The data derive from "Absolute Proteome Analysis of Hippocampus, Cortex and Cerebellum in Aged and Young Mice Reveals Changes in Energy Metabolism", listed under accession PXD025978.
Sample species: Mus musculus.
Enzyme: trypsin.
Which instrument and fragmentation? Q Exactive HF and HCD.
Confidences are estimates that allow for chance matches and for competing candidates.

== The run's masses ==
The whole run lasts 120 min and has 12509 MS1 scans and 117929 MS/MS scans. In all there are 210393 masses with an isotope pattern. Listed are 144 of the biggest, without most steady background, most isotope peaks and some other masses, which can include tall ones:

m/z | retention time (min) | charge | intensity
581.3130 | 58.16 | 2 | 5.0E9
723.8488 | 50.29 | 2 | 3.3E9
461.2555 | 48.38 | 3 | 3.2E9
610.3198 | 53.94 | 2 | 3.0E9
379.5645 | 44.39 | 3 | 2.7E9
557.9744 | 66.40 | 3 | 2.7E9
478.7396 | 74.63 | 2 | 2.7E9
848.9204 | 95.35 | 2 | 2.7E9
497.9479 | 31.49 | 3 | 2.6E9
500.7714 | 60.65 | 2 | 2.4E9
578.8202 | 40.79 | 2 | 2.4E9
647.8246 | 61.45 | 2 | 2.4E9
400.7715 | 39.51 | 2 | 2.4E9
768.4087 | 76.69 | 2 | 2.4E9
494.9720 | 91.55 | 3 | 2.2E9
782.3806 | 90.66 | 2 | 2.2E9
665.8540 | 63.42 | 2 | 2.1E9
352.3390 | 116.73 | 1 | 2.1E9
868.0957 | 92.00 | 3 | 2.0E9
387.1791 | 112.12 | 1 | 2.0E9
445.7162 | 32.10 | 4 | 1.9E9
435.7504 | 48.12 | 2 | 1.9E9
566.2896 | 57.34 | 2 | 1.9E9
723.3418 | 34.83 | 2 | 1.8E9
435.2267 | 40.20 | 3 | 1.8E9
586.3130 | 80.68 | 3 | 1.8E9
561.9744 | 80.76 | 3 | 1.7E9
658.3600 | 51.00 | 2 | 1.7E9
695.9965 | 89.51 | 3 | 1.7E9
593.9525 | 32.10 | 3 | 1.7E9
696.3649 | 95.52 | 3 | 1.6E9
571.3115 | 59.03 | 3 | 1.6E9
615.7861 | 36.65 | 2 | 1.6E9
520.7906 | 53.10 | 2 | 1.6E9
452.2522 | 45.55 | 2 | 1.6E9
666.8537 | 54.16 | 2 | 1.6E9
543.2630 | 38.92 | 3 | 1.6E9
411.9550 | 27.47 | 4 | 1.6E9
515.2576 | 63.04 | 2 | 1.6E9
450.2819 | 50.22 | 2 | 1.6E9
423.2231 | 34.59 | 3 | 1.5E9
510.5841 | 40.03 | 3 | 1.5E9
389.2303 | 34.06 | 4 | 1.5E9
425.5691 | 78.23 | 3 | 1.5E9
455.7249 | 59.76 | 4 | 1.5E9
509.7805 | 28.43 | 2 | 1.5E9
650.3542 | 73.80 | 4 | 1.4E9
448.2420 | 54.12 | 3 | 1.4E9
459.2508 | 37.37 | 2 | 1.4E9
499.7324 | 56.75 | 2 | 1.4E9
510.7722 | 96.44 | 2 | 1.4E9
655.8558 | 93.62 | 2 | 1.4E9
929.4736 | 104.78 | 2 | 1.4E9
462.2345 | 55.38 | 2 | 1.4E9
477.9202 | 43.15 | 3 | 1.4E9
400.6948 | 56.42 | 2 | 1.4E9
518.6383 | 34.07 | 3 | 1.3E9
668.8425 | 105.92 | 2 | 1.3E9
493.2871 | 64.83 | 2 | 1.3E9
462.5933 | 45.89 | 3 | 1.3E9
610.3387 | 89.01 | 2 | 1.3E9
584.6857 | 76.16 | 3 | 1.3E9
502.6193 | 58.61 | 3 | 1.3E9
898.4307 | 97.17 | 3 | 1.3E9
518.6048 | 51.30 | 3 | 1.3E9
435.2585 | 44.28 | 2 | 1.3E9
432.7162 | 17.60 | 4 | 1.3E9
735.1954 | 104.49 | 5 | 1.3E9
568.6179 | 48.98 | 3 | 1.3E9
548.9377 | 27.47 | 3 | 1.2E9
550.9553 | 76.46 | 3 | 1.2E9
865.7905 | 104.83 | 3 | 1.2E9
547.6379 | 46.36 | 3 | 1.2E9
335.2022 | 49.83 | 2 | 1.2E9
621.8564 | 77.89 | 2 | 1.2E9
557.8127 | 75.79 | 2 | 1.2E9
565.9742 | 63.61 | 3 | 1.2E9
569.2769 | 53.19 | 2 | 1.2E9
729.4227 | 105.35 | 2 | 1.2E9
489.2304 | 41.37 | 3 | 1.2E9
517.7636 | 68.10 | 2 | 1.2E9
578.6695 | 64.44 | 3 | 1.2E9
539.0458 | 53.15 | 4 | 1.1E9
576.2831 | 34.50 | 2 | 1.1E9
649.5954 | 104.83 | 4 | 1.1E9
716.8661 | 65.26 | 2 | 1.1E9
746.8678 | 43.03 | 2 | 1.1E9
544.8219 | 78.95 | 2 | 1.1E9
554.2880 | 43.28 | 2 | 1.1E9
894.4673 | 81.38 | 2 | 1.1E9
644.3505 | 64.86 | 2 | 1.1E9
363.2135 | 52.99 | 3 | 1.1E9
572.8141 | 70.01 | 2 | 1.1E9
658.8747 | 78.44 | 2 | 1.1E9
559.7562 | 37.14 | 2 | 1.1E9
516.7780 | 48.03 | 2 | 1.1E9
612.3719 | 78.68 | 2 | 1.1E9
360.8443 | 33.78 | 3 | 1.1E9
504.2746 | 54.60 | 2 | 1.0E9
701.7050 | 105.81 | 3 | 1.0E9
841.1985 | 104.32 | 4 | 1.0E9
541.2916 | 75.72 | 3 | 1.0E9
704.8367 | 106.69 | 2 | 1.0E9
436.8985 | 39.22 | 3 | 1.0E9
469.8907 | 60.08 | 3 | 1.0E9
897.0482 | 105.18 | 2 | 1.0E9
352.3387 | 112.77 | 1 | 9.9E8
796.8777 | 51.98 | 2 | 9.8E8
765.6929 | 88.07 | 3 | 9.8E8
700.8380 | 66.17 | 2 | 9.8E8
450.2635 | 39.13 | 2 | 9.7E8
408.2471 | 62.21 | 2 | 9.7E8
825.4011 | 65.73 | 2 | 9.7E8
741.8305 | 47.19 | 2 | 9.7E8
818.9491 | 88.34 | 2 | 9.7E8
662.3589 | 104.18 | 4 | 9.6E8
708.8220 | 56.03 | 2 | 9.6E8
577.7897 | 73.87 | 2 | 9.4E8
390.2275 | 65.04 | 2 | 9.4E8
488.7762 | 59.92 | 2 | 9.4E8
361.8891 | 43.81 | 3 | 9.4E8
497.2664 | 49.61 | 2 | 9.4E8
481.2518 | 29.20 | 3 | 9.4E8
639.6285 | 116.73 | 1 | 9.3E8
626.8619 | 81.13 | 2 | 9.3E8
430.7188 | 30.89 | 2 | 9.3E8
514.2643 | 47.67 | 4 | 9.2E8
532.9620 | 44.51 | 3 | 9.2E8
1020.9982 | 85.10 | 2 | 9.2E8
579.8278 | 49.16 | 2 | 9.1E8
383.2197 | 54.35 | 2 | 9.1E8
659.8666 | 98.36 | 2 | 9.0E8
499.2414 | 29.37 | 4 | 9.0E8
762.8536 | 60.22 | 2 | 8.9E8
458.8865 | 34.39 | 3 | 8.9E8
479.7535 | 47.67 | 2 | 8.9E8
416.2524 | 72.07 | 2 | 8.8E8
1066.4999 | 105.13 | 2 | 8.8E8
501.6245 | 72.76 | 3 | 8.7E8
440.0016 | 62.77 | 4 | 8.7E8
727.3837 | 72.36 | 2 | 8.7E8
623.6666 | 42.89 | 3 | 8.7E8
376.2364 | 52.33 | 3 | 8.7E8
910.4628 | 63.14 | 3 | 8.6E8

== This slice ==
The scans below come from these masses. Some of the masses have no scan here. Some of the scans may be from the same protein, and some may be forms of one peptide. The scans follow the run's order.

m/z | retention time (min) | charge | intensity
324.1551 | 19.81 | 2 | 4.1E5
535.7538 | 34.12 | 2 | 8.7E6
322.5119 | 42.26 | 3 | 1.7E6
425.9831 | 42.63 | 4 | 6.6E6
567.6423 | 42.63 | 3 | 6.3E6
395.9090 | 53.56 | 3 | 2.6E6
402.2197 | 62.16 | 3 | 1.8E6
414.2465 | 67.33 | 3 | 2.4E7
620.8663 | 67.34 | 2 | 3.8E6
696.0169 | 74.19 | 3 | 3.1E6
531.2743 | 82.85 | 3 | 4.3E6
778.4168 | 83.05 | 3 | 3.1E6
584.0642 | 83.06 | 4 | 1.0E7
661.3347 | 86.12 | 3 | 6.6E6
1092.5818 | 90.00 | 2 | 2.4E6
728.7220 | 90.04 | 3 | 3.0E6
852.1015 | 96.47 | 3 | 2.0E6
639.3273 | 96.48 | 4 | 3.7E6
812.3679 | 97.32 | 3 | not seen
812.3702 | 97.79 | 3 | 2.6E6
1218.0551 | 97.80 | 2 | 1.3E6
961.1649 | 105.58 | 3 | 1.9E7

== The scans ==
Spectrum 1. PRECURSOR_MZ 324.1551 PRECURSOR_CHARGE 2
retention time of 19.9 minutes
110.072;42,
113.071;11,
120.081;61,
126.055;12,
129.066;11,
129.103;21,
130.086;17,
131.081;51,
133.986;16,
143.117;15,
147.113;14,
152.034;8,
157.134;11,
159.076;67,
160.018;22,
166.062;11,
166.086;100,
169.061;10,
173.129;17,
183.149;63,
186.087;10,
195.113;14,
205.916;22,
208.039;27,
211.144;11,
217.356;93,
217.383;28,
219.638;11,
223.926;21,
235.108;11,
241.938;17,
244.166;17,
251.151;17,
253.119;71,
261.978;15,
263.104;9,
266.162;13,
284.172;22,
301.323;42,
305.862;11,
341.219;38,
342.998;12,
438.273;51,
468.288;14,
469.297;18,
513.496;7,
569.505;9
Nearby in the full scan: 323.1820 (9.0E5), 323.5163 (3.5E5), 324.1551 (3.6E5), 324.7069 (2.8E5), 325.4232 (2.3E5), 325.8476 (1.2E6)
Annotation: none
Proposed peptide: no confident match

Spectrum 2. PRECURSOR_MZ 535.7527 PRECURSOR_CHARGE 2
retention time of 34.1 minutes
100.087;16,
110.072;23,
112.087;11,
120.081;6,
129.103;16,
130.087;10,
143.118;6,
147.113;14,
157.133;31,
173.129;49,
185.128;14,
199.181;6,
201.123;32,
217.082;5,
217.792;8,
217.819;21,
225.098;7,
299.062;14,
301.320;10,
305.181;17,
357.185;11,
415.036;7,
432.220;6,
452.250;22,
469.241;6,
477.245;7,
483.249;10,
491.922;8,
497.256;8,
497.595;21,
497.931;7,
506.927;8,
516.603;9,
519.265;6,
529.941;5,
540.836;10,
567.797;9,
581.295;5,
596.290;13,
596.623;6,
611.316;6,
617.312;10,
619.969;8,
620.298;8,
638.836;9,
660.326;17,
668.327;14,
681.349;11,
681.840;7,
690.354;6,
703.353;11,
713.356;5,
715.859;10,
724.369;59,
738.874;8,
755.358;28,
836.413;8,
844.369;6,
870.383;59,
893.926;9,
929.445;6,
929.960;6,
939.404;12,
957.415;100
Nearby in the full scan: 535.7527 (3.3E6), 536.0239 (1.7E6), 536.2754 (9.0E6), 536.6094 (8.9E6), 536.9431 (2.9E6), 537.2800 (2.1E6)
Annotation: F immonium 120.081, y1-H2O 129.103, y1-NH3 130.087, y1 147.113, a2 173.129, b2 201.123, y3 305.181, y4 452.250, y5 581.295, y6 668.327, y7 755.358, y8 870.383, y9-H2O 939.404, y9 957.415
Proposed peptide: ISN[Deamidated]SSEFSAK, high
Protein: Pleckstrin and Sec7 domain containing 3 (Psd3, Q8C0E9)

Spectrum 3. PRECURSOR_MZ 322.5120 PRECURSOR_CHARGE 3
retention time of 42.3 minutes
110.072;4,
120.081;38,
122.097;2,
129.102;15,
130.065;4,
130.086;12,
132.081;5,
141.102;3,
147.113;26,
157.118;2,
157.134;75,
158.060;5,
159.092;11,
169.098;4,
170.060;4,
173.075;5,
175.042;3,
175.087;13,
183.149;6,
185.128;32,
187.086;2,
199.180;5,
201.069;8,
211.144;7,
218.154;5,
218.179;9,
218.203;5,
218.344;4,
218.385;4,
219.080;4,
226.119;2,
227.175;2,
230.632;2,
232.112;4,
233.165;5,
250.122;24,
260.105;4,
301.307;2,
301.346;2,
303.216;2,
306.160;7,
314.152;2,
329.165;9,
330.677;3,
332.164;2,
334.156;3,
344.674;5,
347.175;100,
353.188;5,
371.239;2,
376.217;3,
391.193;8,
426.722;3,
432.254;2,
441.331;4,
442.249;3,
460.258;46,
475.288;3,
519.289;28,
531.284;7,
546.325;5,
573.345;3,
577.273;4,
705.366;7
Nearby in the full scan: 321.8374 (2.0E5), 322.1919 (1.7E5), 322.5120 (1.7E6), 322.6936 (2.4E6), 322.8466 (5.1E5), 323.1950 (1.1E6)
Annotation: F immonium 120.081, y1-H2O 129.102, y1-NH3 130.086, y1 147.113, W immonium 159.092, a2 233.165, y2 303.216, y5-NH3^2 344.674, y5^2 353.188, y6^2 426.722, y3 432.254, y4 519.289, y5 705.366
Proposed peptide: LFWSERK, high
Protein: Pre-mRNA-processing factor 6 (Prpf6, Q91YR7)

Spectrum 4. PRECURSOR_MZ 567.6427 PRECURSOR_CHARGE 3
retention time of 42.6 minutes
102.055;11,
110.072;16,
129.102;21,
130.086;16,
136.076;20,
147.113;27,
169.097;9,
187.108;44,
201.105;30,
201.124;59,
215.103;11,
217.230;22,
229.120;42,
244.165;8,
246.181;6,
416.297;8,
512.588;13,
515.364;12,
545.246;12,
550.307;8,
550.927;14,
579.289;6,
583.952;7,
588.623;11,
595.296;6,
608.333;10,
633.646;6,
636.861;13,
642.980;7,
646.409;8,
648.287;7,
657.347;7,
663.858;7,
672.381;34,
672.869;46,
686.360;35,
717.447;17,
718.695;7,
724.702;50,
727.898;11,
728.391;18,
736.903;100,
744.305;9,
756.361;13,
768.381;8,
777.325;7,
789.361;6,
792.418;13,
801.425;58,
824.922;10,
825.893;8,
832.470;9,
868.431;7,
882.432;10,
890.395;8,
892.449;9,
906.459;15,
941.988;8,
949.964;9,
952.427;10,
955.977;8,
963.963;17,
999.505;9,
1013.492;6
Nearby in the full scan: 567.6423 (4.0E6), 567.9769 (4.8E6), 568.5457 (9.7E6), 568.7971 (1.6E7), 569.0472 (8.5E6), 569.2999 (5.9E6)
Annotation: E immonium 102.055, y1-H2O 129.102, y1-NH3 130.086, y1 147.113, internal VD-CO 187.108, a2 201.124, internal VD 215.103, b2 229.120, y3 416.297, y4 515.364, y11^2 636.861, y5 646.409, y12^2 672.381, y6 717.447, y13-H2O^2 727.898, y13-NH3^2 728.391, y13^2 736.903, y14-H2O^2 792.418, y14^2 801.425, y7 832.470
Proposed peptide: VEEAGRQVDAMVLRK, high
Protein: PNMA family member 8B (Pnma8b, G3X9N3)

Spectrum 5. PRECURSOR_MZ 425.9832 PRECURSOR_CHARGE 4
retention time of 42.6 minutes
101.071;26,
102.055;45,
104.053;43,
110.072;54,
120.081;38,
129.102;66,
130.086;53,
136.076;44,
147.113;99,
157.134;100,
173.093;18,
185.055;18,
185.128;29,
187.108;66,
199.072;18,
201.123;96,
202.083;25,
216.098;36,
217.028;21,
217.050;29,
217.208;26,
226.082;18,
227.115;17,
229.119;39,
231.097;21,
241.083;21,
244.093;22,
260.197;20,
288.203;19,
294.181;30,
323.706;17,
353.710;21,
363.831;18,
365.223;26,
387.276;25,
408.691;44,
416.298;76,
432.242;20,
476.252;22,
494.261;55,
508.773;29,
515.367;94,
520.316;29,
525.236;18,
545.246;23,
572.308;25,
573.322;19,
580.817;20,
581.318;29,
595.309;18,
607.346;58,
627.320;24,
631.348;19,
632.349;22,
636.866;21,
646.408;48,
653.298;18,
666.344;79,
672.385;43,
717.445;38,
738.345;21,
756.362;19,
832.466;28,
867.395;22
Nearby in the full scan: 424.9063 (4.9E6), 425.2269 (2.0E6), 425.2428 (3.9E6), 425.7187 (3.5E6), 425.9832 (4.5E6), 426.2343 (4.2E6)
The same neutral mass as scan 4, at another charge and at about the same time. The peaks in common include that scan's y1, y3, y4, y5, y6, y7, y11^2 and y12^2.
Annotation: Q immonium 101.071, E immonium 102.055, M immonium 104.053, y1-H2O 129.102, y1-NH3 130.086, y1 147.113, a2 201.123, b2 229.119, y5^2 323.706, y3 416.298, y4 515.367, y11^2 636.866, y5 646.408, y12^2 672.385, y6 717.445, y7 832.466
Proposed peptide: VEEAGRQVDAMVLRK, high
Protein: PNMA family member 8B (Pnma8b, G3X9N3)

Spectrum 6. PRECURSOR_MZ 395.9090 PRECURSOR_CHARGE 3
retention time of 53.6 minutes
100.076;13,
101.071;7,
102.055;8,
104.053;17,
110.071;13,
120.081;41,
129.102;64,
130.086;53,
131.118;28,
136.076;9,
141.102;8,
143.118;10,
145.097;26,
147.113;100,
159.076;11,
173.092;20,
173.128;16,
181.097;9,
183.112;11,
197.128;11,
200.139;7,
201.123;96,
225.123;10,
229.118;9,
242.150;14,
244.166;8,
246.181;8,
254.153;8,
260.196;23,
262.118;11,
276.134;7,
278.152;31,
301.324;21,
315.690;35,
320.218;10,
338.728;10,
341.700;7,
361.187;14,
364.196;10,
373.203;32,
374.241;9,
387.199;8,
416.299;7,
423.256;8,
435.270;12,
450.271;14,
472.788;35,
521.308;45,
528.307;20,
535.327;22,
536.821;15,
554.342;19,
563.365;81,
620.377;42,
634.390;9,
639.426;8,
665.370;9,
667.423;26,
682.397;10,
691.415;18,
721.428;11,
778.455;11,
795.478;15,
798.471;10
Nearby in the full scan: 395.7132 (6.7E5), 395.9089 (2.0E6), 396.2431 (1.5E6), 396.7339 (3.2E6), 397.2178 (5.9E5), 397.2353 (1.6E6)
Annotation: Q immonium 101.071, M immonium 104.053, y1-H2O 129.102, y1-NH3 130.086, y1 147.113, b2-NH3 225.123, b2 242.150, y2 278.152, b6^2 341.700, y7^2 423.256, y8^2 472.788, y9-NH3^2 528.307, y9^2 536.821, b6-NH3 665.370, b6 682.397, b7-NH3 778.455, b7 795.478
Proposed peptide: LQVARNLIMK, high
Protein: Pre-mRNA-processing factor 6 (Prpf6, Q91YR7)

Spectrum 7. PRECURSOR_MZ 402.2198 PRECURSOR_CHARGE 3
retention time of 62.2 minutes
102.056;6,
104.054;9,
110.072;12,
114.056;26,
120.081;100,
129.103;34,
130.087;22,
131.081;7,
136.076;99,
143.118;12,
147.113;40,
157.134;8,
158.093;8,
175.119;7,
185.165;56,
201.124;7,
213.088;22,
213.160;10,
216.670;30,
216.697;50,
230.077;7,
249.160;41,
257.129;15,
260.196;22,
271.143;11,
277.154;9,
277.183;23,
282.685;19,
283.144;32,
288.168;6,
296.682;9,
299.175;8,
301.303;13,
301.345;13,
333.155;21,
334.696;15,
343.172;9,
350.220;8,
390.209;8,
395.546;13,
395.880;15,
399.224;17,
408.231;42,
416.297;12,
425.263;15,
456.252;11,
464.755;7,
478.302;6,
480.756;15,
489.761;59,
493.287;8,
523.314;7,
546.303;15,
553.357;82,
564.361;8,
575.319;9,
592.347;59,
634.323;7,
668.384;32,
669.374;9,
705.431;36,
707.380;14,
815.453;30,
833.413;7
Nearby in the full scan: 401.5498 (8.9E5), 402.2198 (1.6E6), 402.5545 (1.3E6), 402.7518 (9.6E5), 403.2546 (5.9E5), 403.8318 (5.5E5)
Annotation: H immonium 110.072, b1 114.056, F immonium 120.081, y1-H2O 129.103, y1-NH3 130.087, Y immonium 136.076, y1 147.113, internal LY-CO 249.160, y2 260.196, internal LY 277.154, y4^2 277.183, y5^2 334.696, y6-H2O^2 399.224, y6^2 408.231, y3 416.297, y7-H2O^2 480.756, y7^2 489.761, y8^2 546.303, y4 553.357, y5 668.384, y6 815.453
Proposed peptide: [Acetyl]-ALYFDHRIK, high
Protein: Intraflagellar transport protein 140 homolog (Ift140, E9PY46)

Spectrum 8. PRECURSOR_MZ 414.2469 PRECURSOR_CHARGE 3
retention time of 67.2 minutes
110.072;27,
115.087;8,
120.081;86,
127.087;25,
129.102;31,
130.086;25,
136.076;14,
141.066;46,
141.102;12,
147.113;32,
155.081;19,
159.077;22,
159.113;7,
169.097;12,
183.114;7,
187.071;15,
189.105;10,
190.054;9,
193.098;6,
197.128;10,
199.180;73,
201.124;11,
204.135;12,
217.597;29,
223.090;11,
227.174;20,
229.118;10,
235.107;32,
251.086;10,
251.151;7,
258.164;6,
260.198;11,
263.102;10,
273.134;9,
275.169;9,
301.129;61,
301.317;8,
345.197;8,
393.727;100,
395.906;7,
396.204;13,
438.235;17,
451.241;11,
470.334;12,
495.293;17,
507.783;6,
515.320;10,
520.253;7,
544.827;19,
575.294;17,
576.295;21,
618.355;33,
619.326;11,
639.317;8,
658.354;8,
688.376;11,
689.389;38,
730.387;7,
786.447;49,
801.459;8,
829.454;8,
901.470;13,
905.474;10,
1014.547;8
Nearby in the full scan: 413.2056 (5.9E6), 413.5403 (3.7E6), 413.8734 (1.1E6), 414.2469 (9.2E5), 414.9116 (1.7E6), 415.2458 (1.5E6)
Annotation: y1-H2O 129.102, y1-NH3 130.086, y1 147.113, a2 199.180, b2 227.174, y6^2 345.197, y7^2 393.727, y8^2 451.241, y9^2 507.783, y5 618.355, y6 689.389, y7 786.447, y8 901.470, y9 1014.547
Proposed peptide: LLIDPASLRDK, high
Protein: Isoleucine--tRNA ligase, cytoplasmic (Iars1, Q8BU30)

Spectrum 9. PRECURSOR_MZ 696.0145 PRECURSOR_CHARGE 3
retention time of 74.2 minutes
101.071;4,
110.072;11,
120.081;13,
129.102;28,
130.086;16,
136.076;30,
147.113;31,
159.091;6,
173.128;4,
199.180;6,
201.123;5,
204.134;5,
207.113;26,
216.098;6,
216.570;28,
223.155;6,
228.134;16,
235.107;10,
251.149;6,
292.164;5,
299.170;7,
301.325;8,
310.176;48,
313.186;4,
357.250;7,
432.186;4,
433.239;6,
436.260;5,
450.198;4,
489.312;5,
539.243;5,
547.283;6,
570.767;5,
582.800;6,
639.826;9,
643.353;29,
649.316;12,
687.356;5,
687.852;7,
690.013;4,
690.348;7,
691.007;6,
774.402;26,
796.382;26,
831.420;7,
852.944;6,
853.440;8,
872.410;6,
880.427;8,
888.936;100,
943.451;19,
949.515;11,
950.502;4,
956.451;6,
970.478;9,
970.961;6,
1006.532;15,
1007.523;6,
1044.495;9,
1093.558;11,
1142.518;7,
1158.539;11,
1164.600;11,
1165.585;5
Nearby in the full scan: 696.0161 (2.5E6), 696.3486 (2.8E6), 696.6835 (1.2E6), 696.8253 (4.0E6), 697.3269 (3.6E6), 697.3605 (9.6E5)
Annotation: F immonium 120.081, y1-H2O 129.102, y1-NH3 130.086, Y immonium 136.076, y1 147.113, W immonium 159.091, internal TV-CO 173.128, internal TV 201.123, y2-H2O 292.164, y2 310.176, b8^2 436.260, y4 539.243, b11^2 643.353, precursor-H2O^3 690.013, precursor-H2O^3 iso1 690.348, b13^2 774.402, b14^2 831.420, b15-NH3^2 880.427, b15^2 888.936
Proposed peptide: STVTRLGRWIDFDNDYK, fairly high
Protein: Isoleucine--tRNA ligase, cytoplasmic (Iars1, Q8BU30)

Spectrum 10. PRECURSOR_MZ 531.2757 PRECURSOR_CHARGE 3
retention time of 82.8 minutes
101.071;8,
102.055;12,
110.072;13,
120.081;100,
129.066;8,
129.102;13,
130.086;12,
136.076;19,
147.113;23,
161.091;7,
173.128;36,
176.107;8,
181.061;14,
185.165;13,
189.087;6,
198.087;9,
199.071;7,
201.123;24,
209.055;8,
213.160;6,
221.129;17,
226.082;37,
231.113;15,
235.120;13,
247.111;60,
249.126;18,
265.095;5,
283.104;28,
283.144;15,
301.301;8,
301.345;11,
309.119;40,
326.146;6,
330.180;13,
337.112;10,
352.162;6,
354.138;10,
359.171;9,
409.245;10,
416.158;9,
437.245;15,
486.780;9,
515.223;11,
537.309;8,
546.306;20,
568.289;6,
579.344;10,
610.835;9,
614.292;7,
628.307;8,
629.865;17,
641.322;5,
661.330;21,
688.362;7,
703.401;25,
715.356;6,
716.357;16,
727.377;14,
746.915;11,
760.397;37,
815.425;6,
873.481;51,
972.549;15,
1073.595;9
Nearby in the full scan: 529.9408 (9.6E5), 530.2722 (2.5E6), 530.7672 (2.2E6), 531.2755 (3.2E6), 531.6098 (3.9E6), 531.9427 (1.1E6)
Annotation: internal GA-CO 101.071, a1 102.055, H immonium 110.072, F immonium 120.081, internal GA 129.066, y1-H2O 129.102, y1-NH3 130.086, Y immonium 136.076, y1 147.113, internal TV-CO 173.128, internal VL-CO 185.165, internal TV 201.123, internal VL 213.160, internal FT-CO 221.129, b2-H2O 226.082, internal FT-H2O 231.113, internal FT 249.126, b3-H2O 283.104, internal VDH 352.162, b4-H2O 354.138, y3 409.245, internal DHY 416.158, y7^2 437.245, y8^2 486.780, internal VDHY 515.223, y9^2 537.309, y4 546.306, y10^2 610.835, y5 661.330, y6 760.397, y7 873.481, y8 972.549, y9 1073.595
Proposed peptide: ENGAFTVLVDHYVK, high
Protein: Isoleucine--tRNA ligase, cytoplasmic (Iars1, Q8BU30)

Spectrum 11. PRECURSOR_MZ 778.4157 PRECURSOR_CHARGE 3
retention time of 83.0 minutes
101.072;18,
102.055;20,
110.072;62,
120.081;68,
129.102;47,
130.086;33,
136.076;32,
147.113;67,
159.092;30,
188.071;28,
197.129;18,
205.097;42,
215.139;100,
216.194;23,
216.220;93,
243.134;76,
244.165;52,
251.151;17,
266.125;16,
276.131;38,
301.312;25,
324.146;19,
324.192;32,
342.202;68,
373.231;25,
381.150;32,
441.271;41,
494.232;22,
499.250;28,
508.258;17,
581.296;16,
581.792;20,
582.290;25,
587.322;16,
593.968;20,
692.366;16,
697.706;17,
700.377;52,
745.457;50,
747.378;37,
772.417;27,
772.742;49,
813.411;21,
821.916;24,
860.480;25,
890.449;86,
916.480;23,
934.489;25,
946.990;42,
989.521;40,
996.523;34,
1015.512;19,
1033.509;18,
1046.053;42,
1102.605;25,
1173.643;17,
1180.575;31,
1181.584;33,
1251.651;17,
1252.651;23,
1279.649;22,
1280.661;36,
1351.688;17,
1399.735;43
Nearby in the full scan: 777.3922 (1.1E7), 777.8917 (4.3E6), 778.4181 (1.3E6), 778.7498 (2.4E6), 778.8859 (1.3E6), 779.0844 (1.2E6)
Annotation: Q immonium 101.072, a1 102.055, H immonium 110.072, y1-H2O 129.102, y1-NH3 130.086, y1 147.113, a2 215.139, b2 243.134, internal IH 251.151, internal HQ 266.125, b3-H2O 324.192, b3 342.202, y6^2 373.231, internal HQD 381.150, b4 441.271, internal IHQD 494.232, y10^2 587.322, y18^3 697.706, y12^2 700.377, y6 745.457, precursor-H2O^3 772.417, precursor-NH3^3 772.742, y14-NH3^2 813.411, y14^2 821.916, y7 860.480, y15^2 890.449, b8-H2O 916.480, b8 934.489, y16^2 946.990, y8 989.521, y17^2 996.523, y18^2 1046.053, y9 1102.605, y10 1173.643, y12 1399.735
Proposed peptide: EIVVIHQDPEALEDIRSLEK, high
Protein: Isoleucine--tRNA ligase, cytoplasmic (Iars1, Q8BU30)

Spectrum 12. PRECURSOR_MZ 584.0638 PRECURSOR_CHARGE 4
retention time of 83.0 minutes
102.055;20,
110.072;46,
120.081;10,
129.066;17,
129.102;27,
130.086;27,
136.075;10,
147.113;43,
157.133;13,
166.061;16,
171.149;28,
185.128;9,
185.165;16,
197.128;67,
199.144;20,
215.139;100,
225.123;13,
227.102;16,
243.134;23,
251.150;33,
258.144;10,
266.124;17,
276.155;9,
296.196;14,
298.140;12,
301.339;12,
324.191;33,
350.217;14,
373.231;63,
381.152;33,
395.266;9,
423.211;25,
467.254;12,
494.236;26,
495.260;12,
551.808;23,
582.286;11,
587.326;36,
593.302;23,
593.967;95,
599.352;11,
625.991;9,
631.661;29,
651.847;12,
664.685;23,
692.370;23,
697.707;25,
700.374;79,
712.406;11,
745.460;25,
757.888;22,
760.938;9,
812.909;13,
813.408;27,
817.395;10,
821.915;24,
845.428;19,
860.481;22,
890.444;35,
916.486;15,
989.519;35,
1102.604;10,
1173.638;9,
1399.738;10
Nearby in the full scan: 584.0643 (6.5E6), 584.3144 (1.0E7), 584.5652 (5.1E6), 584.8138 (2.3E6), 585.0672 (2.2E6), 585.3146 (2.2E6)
Same neutral mass as scan 11, in a different charge state and at about the same time. Recurring here: that scan's y9, y10, y10^2, y12, y12^2, y14^2, y15^2 and y18^3.
Annotation: a1 102.055, H immonium 110.072, y1-H2O 129.102, y1-NH3 130.086, y1 147.113, internal AL-CO 157.133, internal VV-CO 171.149, internal AL 185.128, internal VV 199.144, a2 215.139, b2-H2O 225.123, internal PE 227.102, b2 243.134, internal IH 251.150, y2-H2O 258.144, internal HQ 266.124, y2 276.155, internal PEA 298.140, b3-H2O 324.191, internal VIH 350.217, y6^2 373.231, internal HQD 381.152, y12^3 467.254, internal IHQD 494.236, y9^2 551.808, y10^2 587.326, y15^3 593.967, y16^3 631.661, y11^2 651.847, y17^3 664.685, y18^3 697.707, y12^2 700.374, y6 745.460, y13^2 757.888, y14-H2O^2 812.909, y14-NH3^2 813.408, y14^2 821.915, y7 860.481, y15^2 890.444, b8-H2O 916.486, y8 989.519, y9 1102.604, y10 1173.638, y12 1399.738
Proposed peptide: EIVVIHQDPEALEDIRSLEK, high
Protein: Isoleucine--tRNA ligase, cytoplasmic (Iars1, Q8BU30)

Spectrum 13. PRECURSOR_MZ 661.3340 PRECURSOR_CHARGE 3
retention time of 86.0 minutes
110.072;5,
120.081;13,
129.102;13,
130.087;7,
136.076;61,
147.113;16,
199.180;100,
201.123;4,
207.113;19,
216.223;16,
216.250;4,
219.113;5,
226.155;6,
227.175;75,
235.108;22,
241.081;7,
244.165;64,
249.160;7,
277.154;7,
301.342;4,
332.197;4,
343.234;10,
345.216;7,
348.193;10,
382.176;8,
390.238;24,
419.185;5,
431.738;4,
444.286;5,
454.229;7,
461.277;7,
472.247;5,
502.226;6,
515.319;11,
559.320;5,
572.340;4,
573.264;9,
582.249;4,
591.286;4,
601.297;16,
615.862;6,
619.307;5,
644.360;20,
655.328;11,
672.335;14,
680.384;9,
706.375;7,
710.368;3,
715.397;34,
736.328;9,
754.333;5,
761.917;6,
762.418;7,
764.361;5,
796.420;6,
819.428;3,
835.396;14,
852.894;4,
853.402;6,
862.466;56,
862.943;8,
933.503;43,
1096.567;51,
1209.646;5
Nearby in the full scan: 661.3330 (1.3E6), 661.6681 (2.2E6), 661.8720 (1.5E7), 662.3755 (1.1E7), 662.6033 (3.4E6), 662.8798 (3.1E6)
Annotation: F immonium 120.081, y1-H2O 129.102, y1-NH3 130.087, Y immonium 136.076, y1 147.113, y4-NH3^2 201.123, b2-NH3 241.081, y10^2 559.320, y6 572.340, y11^2 615.862, precursor-H2O^3 655.328, y12^2 680.384, y13^2 761.917, y13^2 iso1 762.418, y14^2 819.428, b15-H2O^2 852.894, b15-H2O^2 iso1 853.402, y15^2 862.943
Proposed peptide: QESDYEILERFPGASLK, high
Protein: Isoleucine--tRNA ligase, cytoplasmic (Iars1, Q8BU30)
Another precursor seems to contribute: LLYAFAEATVPK/2 at m/z 661.87, with b2 227.175, y2 244.165, y3 343.234, b3 390.238, b4 461.277, y5 515.319, y6 644.360, y7 715.397, y8 862.466, y9 933.503, y10 1096.567, y11 1209.646

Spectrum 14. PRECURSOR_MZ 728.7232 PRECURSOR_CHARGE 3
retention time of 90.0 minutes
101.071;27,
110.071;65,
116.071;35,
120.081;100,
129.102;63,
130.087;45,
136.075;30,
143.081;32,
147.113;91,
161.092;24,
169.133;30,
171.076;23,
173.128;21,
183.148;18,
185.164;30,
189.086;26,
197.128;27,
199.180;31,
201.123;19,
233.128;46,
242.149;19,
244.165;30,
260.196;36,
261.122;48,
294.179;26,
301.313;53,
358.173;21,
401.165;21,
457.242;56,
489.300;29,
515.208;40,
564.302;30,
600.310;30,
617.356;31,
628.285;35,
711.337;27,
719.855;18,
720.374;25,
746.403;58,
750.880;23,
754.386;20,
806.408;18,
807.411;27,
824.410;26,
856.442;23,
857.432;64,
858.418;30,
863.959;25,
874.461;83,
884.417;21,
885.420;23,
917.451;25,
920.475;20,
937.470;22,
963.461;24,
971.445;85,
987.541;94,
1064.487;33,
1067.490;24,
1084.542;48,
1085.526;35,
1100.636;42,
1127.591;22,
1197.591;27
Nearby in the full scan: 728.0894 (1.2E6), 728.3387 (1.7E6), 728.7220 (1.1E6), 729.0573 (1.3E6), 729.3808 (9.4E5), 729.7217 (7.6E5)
Annotation: Q immonium 101.071, y1-H2O 129.102, y1-NH3 130.087, Y immonium 136.075, y1 147.113, internal TS-CO 161.092, internal PV-CO 169.133, internal TS-H2O 171.076, internal TS 189.086, internal PV 197.128, a2 233.128, internal IQ 242.149, y2 260.196, b2 261.122, internal PVP 294.179, b3 358.173, internal PTSD 401.165, b4 457.242, y4 489.300, internal PTSDN 515.208, y5 617.356, y6 746.403, y14-NH3^2 807.411, y7-H2O 856.442, y7-NH3 857.432, y7 874.461, b9 971.445, y8 987.541, b10-NH3 1067.490, b10 1084.542, y9 1100.636
Proposed peptide: PYPVPTSDNILIQEQTQLK, high
Protein: Isoleucine--tRNA ligase, cytoplasmic (Iars1, Q8BU30)

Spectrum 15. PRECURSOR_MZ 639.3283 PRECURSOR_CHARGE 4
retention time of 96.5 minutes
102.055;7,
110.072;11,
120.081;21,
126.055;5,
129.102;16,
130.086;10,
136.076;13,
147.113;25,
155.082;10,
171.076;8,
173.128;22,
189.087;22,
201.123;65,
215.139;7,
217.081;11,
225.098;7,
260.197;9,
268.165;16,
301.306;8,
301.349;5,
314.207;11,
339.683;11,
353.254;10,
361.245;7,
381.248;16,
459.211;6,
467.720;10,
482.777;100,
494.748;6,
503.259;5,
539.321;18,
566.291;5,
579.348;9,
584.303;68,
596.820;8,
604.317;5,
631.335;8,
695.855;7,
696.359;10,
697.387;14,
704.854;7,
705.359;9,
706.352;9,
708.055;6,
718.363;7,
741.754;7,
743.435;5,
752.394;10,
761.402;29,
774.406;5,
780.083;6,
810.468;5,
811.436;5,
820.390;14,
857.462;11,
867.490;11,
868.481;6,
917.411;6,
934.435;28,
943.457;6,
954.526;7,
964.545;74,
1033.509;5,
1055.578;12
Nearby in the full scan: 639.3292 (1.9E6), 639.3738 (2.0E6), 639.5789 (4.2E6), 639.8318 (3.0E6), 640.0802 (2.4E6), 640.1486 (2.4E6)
Annotation: E immonium 102.055, H immonium 110.072, F immonium 120.081, y1-H2O 129.102, y1-NH3 130.086, Y immonium 136.076, y1 147.113, a2 189.087, b2 217.081, y2 260.197, y3 361.245, b8-NH3^2 459.211, b8^2 467.720, y5 579.348, y10^2 596.820, y11-H2O^2 631.335, y12-H2O^2 695.855, y12-H2O^2 iso1 696.359, y12^2 704.854, y12^2 iso1 705.359, b6 706.352, y13-H2O^2 752.394, y13^2 761.402, y20^3 780.083, b7 820.390, b8-NH3 917.411, b8 934.435, y8 954.526, b9 1033.509, y9 1055.578
Proposed peptide: SEGRYLNNVIESHTDFIFATIK, high
Protein: Isoleucine--tRNA ligase, cytoplasmic (Iars1, Q8BU30)
Another precursor seems to contribute: SLLPGLLPGPADK/2 at m/z 639.38, with b2 201.123, b3 314.207, y6 584.303, y7 697.387, y8 810.468, y9 867.490, y10 964.545

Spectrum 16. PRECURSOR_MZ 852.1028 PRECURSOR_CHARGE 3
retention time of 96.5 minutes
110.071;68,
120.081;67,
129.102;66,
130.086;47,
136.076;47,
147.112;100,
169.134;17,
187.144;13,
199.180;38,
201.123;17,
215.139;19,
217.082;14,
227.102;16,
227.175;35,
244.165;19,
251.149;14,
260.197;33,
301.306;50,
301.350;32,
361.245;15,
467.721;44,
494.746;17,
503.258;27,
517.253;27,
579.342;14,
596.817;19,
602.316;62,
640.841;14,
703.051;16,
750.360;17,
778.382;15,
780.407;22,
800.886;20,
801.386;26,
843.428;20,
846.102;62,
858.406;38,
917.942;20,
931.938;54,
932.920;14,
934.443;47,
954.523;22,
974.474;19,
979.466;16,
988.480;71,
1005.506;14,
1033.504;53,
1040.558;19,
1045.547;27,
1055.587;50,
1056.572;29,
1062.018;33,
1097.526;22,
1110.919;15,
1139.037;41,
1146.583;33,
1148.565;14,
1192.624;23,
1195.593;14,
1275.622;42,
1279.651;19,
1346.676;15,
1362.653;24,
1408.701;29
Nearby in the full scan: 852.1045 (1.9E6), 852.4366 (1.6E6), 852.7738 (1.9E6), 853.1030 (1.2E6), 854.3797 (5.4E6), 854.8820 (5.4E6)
The same neutral mass as scan 15, in a different charge state and at about the same time. Recurring here: that scan's b9, y1, y2, y3, y5, y8, y9 and y10^2.
Annotation: H immonium 110.071, F immonium 120.081, y1-H2O 129.102, y1-NH3 130.086, Y immonium 136.076, y1 147.112, internal TI-CO 187.144, internal TI 215.139, b2 217.082, y2 260.197, y3 361.245, b8^2 467.721, b9^2 517.253, y5 579.342, y10^2 596.817, b13^2 750.360, b14^2 800.886, b14^2 iso1 801.386, precursor-H2O^3 846.102, b15^2 858.406, b16^2 931.938, b8 934.443, y8 954.523, b17-H2O^2 979.466, b17^2 988.480, a9 1005.506, b9 1033.504, y9 1055.587, b18^2 1062.018, b19^2 1097.526, b20-H2O^2 1139.037, b10 1146.583, y10 1192.624, b21-H2O^2 1195.593, b11 1275.622, y11 1279.651, b12 1362.653, y12 1408.701
Proposed peptide: SEGRYLNNVIESHTDFIFATIK, high
Protein: Isoleucine--tRNA ligase, cytoplasmic (Iars1, Q8BU30)

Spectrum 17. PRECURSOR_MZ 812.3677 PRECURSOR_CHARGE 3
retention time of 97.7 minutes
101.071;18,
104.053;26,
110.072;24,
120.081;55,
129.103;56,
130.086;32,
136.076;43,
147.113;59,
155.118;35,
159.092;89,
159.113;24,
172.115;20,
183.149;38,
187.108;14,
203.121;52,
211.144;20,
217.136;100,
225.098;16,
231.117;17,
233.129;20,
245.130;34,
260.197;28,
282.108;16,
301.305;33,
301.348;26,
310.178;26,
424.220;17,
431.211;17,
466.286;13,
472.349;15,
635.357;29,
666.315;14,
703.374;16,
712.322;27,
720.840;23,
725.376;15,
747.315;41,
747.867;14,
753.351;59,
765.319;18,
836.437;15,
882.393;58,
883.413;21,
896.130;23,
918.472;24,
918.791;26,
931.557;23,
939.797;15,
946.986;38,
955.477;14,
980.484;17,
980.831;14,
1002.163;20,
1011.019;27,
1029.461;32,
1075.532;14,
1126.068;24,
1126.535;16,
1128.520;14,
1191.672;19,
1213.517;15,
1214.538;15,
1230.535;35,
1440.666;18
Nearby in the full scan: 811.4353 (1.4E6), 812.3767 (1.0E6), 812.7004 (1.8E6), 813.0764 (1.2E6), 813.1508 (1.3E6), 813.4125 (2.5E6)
Annotation: Q immonium 101.071, M immonium 104.053, F immonium 120.081, y1-H2O 129.103, y1-NH3 130.086, Y immonium 136.076, y1 147.113, a2 203.121, b2 231.117, y2 310.178, y3 424.220, y5 666.315, y12-NH3^2 712.322, y12^2 720.840, y6 753.351, y7 882.393, y8 1029.461, y10-NH3 1213.517, y10 1230.535, y12 1440.666
Proposed peptide: VMPFSTACGTPLSNFESNQNYK, fairly high
Protein: Isoleucine--tRNA ligase, cytoplasmic (Iars1, Q8BU30)

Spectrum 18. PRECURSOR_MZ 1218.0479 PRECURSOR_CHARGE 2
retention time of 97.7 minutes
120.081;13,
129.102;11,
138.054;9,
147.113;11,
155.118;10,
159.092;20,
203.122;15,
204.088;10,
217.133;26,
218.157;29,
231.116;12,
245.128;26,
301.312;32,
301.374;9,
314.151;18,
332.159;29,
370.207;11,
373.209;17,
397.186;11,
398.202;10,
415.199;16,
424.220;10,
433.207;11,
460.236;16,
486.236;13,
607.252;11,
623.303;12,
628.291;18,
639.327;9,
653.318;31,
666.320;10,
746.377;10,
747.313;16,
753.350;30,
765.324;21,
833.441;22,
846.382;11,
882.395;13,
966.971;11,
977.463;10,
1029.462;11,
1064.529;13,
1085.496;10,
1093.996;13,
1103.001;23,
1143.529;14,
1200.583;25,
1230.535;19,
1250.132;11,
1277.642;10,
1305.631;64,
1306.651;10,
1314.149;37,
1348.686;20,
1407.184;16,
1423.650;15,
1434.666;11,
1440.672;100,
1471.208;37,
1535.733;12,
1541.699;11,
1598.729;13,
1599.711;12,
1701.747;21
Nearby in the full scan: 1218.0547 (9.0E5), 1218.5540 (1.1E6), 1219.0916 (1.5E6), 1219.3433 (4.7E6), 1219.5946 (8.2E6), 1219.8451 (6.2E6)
Same neutral mass as scan 17, in a different charge state and at about the same time. Recurring here: scan 17's y1, y3, y5, y6, y7, y8, y10 and y12.
Annotation: F immonium 120.081, y1-H2O 129.102, y1 147.113, a2 203.122, b2 231.116, internal PFS-H2O 314.151, internal PFS 332.159, y3 424.220, internal PFST 433.207, internal PFSTAC 607.252, y5 666.320, y6 753.350, y7 882.395, y8 1029.462, y20-H2O^2 1093.996, y20^2 1103.001, y10 1230.535, y12-NH3 1423.650, y12 1440.672, y13 1541.699, y14 1598.729, y15 1701.747
Proposed peptide: VMPFSTACGTPLSNFESNQNYK, high
Protein: Isoleucine--tRNA ligase, cytoplasmic (Iars1, Q8BU30)

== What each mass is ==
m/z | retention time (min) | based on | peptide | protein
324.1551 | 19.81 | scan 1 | unknown | -
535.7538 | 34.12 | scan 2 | ISN[Deamidated]SSEFSAK | Psd3
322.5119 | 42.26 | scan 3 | LFWSERK | Prpf6
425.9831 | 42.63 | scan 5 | VEEAGRQVDAMVLRK | Pnma8b
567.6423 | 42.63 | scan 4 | VEEAGRQVDAMVLRK | Pnma8b
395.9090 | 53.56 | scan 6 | LQVARNLIMK | Prpf6
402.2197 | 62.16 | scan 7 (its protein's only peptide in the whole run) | [Acetyl]-ALYFDHRIK | Ift140 (rests on one peptide)
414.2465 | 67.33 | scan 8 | LLIDPASLRDK | Iars1
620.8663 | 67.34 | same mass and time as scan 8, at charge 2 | LLIDPASLRDK | Iars1
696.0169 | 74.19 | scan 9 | STVTRLGRWIDFDNDYK | Iars1
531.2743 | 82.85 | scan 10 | ENGAFTVLVDHYVK | Iars1
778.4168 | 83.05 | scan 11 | EIVVIHQDPEALEDIRSLEK | Iars1
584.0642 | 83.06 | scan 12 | EIVVIHQDPEALEDIRSLEK | Iars1
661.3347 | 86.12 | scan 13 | QESDYEILERFPGASLK | Iars1
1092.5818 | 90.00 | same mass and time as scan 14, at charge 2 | PYPVPTSDNILIQEQTQLK | Iars1
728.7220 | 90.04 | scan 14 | PYPVPTSDNILIQEQTQLK | Iars1
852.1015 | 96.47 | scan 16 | SEGRYLNNVIESHTDFIFATIK | Iars1
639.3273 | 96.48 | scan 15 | SEGRYLNNVIESHTDFIFATIK | Iars1
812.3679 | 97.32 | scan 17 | VMPFSTACGTPLSNFESNQNYK | Iars1
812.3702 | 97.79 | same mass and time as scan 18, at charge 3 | VMPFSTACGTPLSNFESNQNYK | Iars1
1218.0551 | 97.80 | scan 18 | VMPFSTACGTPLSNFESNQNYK | Iars1
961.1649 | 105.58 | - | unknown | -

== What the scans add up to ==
- Scans 3 and 6: 2 peptides of Pre-mRNA-processing factor 6 (Prpf6, Q91YR7). These scans cover residues 325-334 and 850-856 of its 941 residues.
- Scans 8, 9, 10, 11, 12, 13, 14, 15, 16, 17 and 18: 8 peptides of Isoleucine--tRNA ligase, cytoplasmic (Iars1, Q8BU30). These scans cover residues 133-149, 178-199, 269-285, 301-314, 786-796, 849-868, 1017-1038 and 1043-1061 of its 1262 residues.